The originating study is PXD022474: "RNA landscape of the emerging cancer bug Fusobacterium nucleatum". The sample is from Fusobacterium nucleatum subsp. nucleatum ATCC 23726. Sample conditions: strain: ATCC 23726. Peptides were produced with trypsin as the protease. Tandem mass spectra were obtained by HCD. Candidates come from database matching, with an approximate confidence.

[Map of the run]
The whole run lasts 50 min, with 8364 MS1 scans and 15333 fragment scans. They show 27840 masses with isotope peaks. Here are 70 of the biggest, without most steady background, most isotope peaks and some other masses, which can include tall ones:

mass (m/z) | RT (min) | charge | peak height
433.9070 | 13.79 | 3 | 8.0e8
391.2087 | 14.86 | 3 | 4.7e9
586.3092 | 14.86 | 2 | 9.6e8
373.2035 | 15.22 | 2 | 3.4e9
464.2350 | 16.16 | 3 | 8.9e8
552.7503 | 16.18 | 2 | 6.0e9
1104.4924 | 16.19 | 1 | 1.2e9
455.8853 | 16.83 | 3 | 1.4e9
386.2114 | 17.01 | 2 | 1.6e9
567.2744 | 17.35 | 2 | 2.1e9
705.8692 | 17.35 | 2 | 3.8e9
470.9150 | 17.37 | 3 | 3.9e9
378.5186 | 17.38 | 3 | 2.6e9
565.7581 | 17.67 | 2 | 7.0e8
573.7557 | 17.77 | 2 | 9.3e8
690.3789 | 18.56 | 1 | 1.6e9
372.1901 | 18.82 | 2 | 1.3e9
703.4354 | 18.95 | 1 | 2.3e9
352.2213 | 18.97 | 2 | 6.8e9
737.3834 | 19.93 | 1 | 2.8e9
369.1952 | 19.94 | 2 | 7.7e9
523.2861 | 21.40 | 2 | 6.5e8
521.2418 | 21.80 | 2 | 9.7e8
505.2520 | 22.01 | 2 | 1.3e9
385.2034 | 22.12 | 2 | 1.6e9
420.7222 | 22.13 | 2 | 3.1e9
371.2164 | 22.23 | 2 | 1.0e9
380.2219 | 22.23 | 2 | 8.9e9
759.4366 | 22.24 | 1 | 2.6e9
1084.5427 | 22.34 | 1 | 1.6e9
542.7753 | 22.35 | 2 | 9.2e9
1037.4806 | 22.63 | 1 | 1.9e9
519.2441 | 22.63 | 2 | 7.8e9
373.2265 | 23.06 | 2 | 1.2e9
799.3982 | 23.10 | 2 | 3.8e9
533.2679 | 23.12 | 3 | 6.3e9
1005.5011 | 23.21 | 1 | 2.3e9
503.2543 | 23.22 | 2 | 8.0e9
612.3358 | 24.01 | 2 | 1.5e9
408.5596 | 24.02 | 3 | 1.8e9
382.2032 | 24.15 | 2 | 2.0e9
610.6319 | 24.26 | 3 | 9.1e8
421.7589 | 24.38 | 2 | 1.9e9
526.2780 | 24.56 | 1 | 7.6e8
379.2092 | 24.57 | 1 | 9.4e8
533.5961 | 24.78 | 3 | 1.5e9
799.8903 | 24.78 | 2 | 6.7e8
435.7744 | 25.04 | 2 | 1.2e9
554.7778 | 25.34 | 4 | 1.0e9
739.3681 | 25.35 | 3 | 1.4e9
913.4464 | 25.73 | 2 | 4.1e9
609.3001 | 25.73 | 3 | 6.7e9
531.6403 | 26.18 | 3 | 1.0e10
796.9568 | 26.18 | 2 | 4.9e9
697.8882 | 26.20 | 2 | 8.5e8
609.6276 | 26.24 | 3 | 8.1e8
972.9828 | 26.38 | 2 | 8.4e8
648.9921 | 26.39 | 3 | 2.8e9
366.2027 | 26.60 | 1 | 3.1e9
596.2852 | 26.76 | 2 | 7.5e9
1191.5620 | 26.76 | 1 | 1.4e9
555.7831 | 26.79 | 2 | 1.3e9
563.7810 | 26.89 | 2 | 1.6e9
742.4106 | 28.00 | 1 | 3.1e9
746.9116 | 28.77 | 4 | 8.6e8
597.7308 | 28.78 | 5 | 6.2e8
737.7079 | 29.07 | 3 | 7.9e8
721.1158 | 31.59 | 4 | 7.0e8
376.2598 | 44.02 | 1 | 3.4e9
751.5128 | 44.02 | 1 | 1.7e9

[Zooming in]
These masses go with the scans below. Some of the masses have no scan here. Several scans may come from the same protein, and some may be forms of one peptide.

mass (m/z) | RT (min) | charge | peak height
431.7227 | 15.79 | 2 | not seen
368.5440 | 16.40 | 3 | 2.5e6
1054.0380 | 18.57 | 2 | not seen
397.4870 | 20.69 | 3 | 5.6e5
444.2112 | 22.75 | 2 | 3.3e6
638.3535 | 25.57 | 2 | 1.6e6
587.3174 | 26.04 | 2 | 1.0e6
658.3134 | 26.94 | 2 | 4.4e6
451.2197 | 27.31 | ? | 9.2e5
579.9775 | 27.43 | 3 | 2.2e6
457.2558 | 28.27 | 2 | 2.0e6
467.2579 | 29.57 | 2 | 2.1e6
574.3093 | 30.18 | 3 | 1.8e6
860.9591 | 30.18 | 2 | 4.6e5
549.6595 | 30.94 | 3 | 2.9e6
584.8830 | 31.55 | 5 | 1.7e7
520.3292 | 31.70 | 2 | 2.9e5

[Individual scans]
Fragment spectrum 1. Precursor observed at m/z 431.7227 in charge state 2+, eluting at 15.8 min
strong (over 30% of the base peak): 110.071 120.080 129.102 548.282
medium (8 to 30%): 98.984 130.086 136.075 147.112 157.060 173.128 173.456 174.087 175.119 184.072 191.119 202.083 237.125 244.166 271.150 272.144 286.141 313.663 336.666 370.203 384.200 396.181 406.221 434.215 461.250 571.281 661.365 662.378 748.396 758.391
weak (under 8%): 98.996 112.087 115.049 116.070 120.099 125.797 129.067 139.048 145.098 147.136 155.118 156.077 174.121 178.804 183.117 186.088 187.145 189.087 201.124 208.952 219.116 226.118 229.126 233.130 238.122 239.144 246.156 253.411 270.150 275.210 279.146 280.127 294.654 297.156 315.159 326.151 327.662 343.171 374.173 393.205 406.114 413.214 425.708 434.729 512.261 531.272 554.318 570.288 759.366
Top candidate: NSISTNAR
Conf.: 0.99
From: Uncharacterized protein (HMPREF0397_0275, D5RAP0)
Annotated peaks: 112.087 R-NH3 immonium; 174.087 a2; 175.119 y1; 184.072 b2-H2O; 202.083 b2; 246.156 y2; 297.156 b3-H2O; 343.171 y3-NH3; 461.250 y4; 548.282 y5; 661.365 y6; 748.396 y7

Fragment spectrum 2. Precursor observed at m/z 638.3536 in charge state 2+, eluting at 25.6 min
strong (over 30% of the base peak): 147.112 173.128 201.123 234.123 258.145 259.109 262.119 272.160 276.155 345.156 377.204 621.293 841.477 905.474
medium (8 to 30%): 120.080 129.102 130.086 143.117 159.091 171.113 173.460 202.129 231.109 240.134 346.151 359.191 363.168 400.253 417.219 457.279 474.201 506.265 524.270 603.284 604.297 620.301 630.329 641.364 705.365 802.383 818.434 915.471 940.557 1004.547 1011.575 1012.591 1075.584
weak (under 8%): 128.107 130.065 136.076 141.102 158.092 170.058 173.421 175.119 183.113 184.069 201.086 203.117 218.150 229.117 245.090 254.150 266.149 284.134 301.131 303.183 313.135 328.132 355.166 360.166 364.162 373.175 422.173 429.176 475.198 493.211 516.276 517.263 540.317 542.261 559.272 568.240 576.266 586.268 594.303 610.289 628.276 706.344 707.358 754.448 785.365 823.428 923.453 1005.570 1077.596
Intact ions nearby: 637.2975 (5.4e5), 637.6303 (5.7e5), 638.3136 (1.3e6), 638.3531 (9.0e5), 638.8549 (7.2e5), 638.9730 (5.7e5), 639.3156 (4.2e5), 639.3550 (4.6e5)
Top candidate: TVAVSLTM[+15.9949]GPGVK
Conf.: 0.99
From: Large ribosomal subunit protein uL1 (rplA, Q8RHI3)
Annotated peaks: 129.102 y1-H2O; 130.086 y1-NH3; 147.112 y1; 173.128 a2; 183.113 b2-H2O; 201.123 b2; 240.134 internal AVS-H2O; 254.150 b3-H2O; 258.145 internal AVS; 272.160 b3; 400.253 y4; 457.279 y5; 540.317 y6-CH4SO; 641.364 y7-CH4SO; 705.365 y7; 754.448 y8-CH4SO; 818.434 y8; 841.477 y9-CH4SO; 905.474 y9; 1004.547 y10; 1011.575 y11-CH4SO; 1075.584 y11

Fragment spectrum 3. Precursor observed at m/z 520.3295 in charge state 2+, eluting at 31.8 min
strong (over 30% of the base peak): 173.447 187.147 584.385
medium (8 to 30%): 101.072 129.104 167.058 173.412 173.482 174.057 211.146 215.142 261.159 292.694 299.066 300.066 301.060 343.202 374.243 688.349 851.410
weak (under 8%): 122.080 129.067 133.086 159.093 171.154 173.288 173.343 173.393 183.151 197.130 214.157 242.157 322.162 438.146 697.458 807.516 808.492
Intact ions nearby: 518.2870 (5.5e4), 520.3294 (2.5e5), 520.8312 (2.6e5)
Top candidate: TLQIPILNK
Conf.: 0.99
From: Cytidylyltransferase (spsF, D5RFG0)
Annotated peaks: 101.072 Q immonium; 129.104 y1-H2O; 187.147 a2; 197.130 b2-H2O; 215.142 b2; 261.159 y2; 292.694 y5++; 343.202 b3; 374.243 y3; 584.385 y5

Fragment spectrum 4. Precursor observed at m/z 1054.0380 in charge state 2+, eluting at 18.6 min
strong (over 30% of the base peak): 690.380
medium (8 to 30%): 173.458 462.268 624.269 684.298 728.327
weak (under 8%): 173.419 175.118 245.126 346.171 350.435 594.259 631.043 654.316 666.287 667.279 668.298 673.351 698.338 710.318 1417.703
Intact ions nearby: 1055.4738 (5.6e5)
Top candidate: no peptide assigned

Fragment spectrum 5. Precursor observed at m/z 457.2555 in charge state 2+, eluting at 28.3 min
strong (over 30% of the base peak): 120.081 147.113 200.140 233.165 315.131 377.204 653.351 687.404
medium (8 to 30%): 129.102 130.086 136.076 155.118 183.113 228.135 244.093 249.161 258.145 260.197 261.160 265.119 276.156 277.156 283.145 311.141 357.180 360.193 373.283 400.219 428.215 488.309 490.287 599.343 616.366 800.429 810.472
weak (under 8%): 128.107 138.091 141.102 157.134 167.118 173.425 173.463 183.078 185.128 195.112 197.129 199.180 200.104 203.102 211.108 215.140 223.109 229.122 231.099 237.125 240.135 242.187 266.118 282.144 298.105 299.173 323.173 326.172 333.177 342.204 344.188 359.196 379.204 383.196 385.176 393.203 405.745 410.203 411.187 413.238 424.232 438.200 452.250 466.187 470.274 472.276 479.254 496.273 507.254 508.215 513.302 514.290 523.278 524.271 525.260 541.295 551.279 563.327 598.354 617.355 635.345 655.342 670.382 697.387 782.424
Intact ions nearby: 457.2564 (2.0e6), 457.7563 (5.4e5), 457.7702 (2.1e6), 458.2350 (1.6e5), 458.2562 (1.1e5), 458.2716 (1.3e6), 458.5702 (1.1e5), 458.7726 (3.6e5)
Top candidate: IFYLTEK
Conf.: 0.99
From: Uncharacterized protein (HMPREF0397_0275, D5RAP0)
Annotated peaks: 120.081 F immonium; 129.102 y1-H2O; 130.086 y1-NH3; 136.076 Y immonium; 147.113 y1; 233.165 a2; 258.145 y2-H2O; 261.160 b2; 276.156 y2; 359.196 y3-H2O; 377.204 y3; 472.276 y4-H2O; 490.287 y4; 635.345 y5-H2O; 653.351 y5; 800.429 y6

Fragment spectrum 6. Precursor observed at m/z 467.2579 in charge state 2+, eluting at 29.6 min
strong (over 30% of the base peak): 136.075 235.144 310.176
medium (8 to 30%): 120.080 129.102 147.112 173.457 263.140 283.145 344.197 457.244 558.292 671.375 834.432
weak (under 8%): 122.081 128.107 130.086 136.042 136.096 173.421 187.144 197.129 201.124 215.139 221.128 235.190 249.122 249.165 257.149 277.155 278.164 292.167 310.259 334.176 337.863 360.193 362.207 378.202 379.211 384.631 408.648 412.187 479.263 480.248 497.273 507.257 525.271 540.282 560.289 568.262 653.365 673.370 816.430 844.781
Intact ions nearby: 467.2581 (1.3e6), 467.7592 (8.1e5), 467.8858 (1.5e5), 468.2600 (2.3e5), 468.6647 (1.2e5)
Top candidate: VYLTFYK
Conf.: 0.99
From: Uncharacterized protein (HMPREF0397_0275, D5RAP0)
Annotated peaks: 120.080 F immonium; 129.102 y1-H2O; 130.086 y1-NH3; 136.075 Y immonium; 147.112 y1; 187.144 internal LT-CO; 197.129 internal LT-H2O; 215.139 internal LT; 221.128 internal TF-CO; 235.144 a2; 249.122 internal TF; 263.140 b2; 277.155 internal YL; 292.167 y2-H2O; 310.176 y2; 344.197 internal LTF-H2O; 360.193 internal YLT-H2O; 362.207 internal LTF; 378.202 internal YLT; 412.187 internal TFY; 457.244 y3; 525.271 internal YLTF; 540.282 y4-H2O; 558.292 y4; 653.365 y5-H2O; 671.375 y5; 816.430 y6-H2O; 834.432 y6

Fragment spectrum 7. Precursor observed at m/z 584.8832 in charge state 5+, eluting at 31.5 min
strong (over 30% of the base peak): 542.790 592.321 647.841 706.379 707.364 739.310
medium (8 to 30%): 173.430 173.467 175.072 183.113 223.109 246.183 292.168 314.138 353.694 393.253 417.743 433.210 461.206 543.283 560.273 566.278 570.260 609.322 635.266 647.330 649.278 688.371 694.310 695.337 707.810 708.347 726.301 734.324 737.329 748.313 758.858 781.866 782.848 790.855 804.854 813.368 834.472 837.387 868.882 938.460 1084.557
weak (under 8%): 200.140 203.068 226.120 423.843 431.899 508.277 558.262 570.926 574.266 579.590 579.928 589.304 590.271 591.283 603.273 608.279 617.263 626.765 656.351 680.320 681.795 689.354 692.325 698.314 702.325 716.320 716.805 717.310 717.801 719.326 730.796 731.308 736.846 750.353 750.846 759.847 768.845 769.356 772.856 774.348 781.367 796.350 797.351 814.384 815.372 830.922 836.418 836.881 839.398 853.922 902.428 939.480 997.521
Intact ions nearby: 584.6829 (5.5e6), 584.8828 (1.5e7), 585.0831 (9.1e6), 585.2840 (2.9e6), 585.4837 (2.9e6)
Top candidate: unknown

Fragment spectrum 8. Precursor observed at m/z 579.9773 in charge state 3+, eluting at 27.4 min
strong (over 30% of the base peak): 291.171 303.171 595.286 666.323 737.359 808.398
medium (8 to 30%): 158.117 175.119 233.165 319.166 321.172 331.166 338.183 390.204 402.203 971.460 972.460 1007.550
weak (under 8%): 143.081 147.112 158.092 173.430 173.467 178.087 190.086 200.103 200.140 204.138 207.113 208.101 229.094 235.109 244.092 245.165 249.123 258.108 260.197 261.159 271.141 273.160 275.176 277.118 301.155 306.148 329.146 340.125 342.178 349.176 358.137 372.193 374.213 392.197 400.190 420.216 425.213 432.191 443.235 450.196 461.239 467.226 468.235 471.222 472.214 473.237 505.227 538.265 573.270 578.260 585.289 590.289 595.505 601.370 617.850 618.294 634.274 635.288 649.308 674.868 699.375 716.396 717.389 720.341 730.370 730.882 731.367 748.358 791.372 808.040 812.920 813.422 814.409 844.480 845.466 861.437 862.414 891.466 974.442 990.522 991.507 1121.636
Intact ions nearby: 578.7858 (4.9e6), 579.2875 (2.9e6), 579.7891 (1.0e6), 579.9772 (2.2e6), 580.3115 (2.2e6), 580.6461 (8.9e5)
Top candidate: IFENNIYKDNNLLK
Conf.: 0.90
From: Uncharacterized protein (HMPREF0397_0275, D5RAP0)
Annotated peaks: 147.112 y1; 233.165 a2; 260.197 y2; 261.159 b2; 372.193 b3-H2O; 390.204 b3; 601.370 y5; 617.850 y10++; 618.294 b5; 674.868 y11++; 699.375 y6-NH3; 716.396 y6; 730.370 y12-H2O++; 730.882 y12-NH3++; 731.367 b6; 812.920 y13++; 813.422 y13++ 13C; 844.480 y7; 990.522 y8-NH3; 1007.550 y8

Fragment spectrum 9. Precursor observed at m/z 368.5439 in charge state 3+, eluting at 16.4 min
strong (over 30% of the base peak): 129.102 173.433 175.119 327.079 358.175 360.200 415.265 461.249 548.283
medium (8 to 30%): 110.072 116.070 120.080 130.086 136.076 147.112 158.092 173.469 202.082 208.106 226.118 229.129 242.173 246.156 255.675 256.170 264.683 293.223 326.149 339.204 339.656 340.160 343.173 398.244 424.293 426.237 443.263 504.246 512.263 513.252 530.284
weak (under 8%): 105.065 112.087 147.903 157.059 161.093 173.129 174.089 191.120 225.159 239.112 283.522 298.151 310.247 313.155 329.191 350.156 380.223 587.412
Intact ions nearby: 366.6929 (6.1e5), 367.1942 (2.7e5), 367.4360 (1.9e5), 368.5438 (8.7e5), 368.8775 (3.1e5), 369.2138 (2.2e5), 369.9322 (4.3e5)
Against scan 1, the neutral mass is about 241.18 Da heavier. The peaks in common include that scan's y1, y2, y4 and y5. Moved by the same mass: scan 1's b2 to 443.263 (b4 here).
Top candidate: IKNSISTNAR
Conf.: 0.95
From: Uncharacterized protein (HMPREF0397_0275, D5RAP0)
Annotated peaks: 112.087 R-NH3 immonium; 158.092 y1-NH3; 175.119 y1; 225.159 b2-NH3; 229.129 y2-NH3; 246.156 y2; 339.204 b3-NH3; 343.173 y3-NH3; 360.200 y3; 415.265 a4; 426.237 b4-NH3; 443.263 b4; 461.249 y4; 548.283 y5

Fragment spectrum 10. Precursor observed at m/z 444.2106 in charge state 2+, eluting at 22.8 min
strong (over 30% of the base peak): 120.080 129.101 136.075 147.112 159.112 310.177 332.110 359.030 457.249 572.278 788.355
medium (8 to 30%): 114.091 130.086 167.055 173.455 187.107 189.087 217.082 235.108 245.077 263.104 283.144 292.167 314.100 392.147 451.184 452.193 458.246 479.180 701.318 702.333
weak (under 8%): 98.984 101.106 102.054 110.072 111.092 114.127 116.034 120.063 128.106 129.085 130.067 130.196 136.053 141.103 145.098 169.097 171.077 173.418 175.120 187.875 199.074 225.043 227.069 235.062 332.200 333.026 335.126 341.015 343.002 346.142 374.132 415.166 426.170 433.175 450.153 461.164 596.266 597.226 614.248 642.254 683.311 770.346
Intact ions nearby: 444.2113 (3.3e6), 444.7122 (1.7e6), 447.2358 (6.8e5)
Top candidate: VSEDFYK
Conf.: 0.98
From: Uncharacterized protein (HMPREF0397_0275, D5RAP0)
Annotated peaks: 101.106 K immonium; 102.054 E immonium; 120.080 F immonium; 129.101 y1-H2O; 130.086 y1-NH3; 136.075 Y immonium; 147.112 y1; 159.112 a2; 169.097 b2-H2O; 187.107 b2; 189.087 internal SE-CO; 199.074 internal SE-H2O; 217.082 internal SE; 227.069 internal ED-H2O; 235.108 internal DF-CO; 245.077 internal ED; 263.104 internal DF; 292.167 y2-H2O; 310.177 y2; 314.100 internal SED-H2O; 332.110 internal SED; 392.147 internal EDF; 426.170 internal DFY; 457.249 y3; 479.180 internal SEDF; 572.278 y4; 683.311 y5-H2O; 701.318 y5; 770.346 y6-H2O; 788.355 y6

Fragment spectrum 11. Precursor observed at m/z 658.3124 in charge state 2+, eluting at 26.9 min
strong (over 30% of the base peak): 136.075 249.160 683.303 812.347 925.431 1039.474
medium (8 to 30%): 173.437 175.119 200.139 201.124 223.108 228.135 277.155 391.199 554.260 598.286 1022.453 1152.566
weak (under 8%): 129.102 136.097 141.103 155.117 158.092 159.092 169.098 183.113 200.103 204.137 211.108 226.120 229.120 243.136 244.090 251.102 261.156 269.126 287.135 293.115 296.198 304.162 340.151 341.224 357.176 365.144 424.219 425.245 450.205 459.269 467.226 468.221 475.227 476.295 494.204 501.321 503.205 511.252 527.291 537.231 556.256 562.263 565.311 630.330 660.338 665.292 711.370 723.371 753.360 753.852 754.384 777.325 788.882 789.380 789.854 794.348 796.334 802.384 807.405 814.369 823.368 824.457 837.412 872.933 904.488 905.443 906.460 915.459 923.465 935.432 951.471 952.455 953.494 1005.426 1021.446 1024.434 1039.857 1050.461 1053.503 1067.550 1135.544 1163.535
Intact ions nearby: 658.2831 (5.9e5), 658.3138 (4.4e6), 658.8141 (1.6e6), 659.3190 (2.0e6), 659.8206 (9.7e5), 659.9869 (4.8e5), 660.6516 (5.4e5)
Top candidate: YLNLEESYER
Conf.: 0.99
From: Uncharacterized protein (HMPREF0397_0275, D5RAP0)
Annotated peaks: 136.075 Y immonium; 158.092 y1-NH3; 175.119 y1; 200.139 internal LN-CO; 223.108 internal SY-CO; 228.135 internal LN; 243.136 internal LE; 249.160 a2; 251.102 internal SY; 277.155 b2; 287.135 y2-NH3; 293.115 internal YE; 304.162 y2; 357.176 internal NLE; 391.199 b3; 450.205 y3-NH3; 467.226 y3; 537.231 y4-NH3; 554.260 y4; 665.292 y5-H2O; 683.303 y5; 812.347 y6; 925.431 y7; 1022.453 y8-NH3; 1039.474 y8; 1152.566 y9

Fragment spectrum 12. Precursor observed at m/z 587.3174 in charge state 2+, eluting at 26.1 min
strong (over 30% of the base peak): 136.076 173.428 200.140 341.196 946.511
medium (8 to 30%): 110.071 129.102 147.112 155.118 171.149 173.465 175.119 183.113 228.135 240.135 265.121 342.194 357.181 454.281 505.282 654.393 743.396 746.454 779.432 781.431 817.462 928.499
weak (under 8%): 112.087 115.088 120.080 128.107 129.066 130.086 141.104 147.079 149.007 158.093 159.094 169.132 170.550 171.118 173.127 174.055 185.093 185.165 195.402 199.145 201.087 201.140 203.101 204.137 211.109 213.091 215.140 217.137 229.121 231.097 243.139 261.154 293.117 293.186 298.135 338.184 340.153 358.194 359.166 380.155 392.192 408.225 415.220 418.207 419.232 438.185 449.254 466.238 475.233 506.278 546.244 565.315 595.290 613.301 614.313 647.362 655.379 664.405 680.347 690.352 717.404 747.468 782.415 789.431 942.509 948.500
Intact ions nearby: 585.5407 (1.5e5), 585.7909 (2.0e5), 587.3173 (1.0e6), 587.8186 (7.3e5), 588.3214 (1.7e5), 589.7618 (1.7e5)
Top candidate: NIEYSLLHGK
Conf.: 0.99
From: Uncharacterized protein (HMPREF0397_0275, D5RAP0)
Annotated peaks: 110.071 H immonium; 129.102 y1-H2O; 130.086 y1-NH3; 136.076 Y immonium; 147.112 y1; 200.140 a2; 204.137 y2; 211.109 b2-NH3; 228.135 b2; 340.153 b3-NH3; 341.196 y3; 357.181 b3; 454.281 y4; 654.393 y6; 817.462 y7; 928.499 y8-H2O; 946.511 y8

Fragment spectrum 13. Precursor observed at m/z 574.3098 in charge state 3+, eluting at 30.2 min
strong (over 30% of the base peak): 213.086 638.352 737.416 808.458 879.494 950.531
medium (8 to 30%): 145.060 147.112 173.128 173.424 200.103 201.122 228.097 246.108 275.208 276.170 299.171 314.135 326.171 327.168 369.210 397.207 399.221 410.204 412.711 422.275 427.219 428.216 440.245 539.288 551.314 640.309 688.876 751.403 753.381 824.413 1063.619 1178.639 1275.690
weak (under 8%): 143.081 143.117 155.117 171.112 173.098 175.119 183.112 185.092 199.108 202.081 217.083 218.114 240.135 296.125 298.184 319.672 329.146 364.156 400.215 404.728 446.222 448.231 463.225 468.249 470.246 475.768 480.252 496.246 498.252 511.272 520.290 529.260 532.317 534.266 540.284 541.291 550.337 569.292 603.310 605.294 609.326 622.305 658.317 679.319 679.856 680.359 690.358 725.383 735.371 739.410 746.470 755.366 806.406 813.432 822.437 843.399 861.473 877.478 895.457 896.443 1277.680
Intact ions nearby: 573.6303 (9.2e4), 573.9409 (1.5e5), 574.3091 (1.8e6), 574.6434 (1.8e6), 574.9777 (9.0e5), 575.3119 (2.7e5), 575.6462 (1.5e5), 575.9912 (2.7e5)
Top candidate: SGTVTPDIAAAVSEFKK
Conf.: 0.99
From: Large ribosomal subunit protein uL1 (rplA, Q8RHI3)
Annotated peaks: 143.081 internal AA; 143.117 internal AV-CO; 145.060 b2; 147.112 y1; 171.112 internal AV; 173.128 internal TV-CO; 183.112 internal TV-H2O; 185.092 internal PD-CO; 199.108 internal TP; 201.122 internal TV; 213.086 internal PD; 217.083 internal SE; 218.114 a3; 228.097 b3-H2O; 246.108 b3; 275.208 y2; 276.170 internal FK; 296.125 internal TPD-H2O; 314.135 internal TPD; 326.171 internal PDI; 327.168 b4-H2O; 369.210 y6++; 397.207 internal PDIA; 399.221 internal TVTP; 404.728 y7++; 422.275 y3; 427.219 internal TPDI; 428.216 b5-H2O; 440.245 y8++; 446.222 b5; 475.768 y9++; 532.317 y10++; 551.314 y4; 638.352 y5; 658.317 b7; 679.856 y13-H2O++; 680.359 y13-NH3++; 688.876 y13++; 737.416 y6; 753.381 b8-H2O; 808.458 y7; 824.413 b9-H2O; 861.473 y8-H2O; 879.494 y8; 895.457 b10-H2O; 950.531 y9; 1063.619 y10; 1178.639 y11; 1275.690 y12

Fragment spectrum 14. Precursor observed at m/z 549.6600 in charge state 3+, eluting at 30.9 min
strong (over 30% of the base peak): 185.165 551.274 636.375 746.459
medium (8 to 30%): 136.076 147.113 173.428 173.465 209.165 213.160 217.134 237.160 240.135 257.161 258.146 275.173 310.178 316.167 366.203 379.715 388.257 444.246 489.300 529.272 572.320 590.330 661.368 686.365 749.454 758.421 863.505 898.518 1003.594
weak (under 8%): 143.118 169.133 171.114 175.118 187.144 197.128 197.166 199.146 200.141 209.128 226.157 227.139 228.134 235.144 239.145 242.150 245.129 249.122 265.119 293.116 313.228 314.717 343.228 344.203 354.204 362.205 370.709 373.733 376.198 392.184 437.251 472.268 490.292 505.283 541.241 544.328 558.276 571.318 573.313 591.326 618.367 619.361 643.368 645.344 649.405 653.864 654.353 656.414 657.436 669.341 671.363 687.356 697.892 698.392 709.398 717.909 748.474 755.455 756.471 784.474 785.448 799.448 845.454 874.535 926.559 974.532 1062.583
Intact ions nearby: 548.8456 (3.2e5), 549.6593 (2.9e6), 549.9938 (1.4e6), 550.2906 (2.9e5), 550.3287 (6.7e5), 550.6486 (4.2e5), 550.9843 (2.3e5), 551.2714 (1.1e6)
Top candidate: LVKPFAQNLFTLQK
Conf.: 0.99
From: Uncharacterized protein (HMPREF0397_0275, D5RAP0)
Annotated peaks: 147.113 y1; 185.165 a2; 213.160 b2; 257.161 y2-H2O; 258.146 y2-NH3; 275.173 y2; 310.178 y5-NH3++; 316.167 internal PFA; 388.257 y3; 489.300 y4; 571.318 b10-NH3++; 618.367 y5-H2O; 636.375 y5; 645.344 y11-NH3++; 653.864 y11++; 656.414 b6; 709.398 y12-NH3++; 717.909 y12++; 749.454 y6; 784.474 b7; 863.505 y7; 898.518 b8; 974.532 y8-NH3; 1062.583 y9

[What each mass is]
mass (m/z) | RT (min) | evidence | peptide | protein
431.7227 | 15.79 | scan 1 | NSISTNAR | Uncharacterized protein (D5RAP0)
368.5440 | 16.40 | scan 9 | IKNSISTNAR | Uncharacterized protein (D5RAP0)
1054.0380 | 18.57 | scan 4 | unassigned | -
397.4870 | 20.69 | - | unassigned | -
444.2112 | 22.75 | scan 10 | VSEDFYK | Uncharacterized protein (D5RAP0)
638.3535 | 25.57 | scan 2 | TVAVSLTM[+15.9949]GPGVK | rplA
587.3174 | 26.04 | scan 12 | NIEYSLLHGK | Uncharacterized protein (D5RAP0)
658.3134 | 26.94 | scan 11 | YLNLEESYER | Uncharacterized protein (D5RAP0)
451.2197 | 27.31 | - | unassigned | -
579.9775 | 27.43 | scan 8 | IFENNIYKDNNLLK | Uncharacterized protein (D5RAP0)
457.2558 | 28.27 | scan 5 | IFYLTEK | Uncharacterized protein (D5RAP0)
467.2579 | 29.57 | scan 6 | VYLTFYK | Uncharacterized protein (D5RAP0)
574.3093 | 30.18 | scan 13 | SGTVTPDIAAAVSEFKK | rplA
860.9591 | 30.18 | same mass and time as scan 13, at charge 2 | SGTVTPDIAAAVSEFKK | rplA
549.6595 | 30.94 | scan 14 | LVKPFAQNLFTLQK | Uncharacterized protein (D5RAP0)
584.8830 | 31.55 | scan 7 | unassigned | -
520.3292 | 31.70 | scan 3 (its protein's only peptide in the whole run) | TLQIPILNK | spsF (rests on one peptide)

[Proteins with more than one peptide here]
- Scans 1, 5, 6, 8, 9, 10, 11, 12 and 14: 9 peptides of Uncharacterized protein (HMPREF0397_0275, D5RAP0). These scans cover residues 46-52, 111-117, 168-177, 206-215, 241-254, 271-280, 357-370 and 373-379 of its 414 residues.
- Scans 2 and 13: 2 peptides of Large ribosomal subunit protein uL1 (rplA, Q8RHI3). These scans cover residues 143-159 and 212-224 of its 235 residues.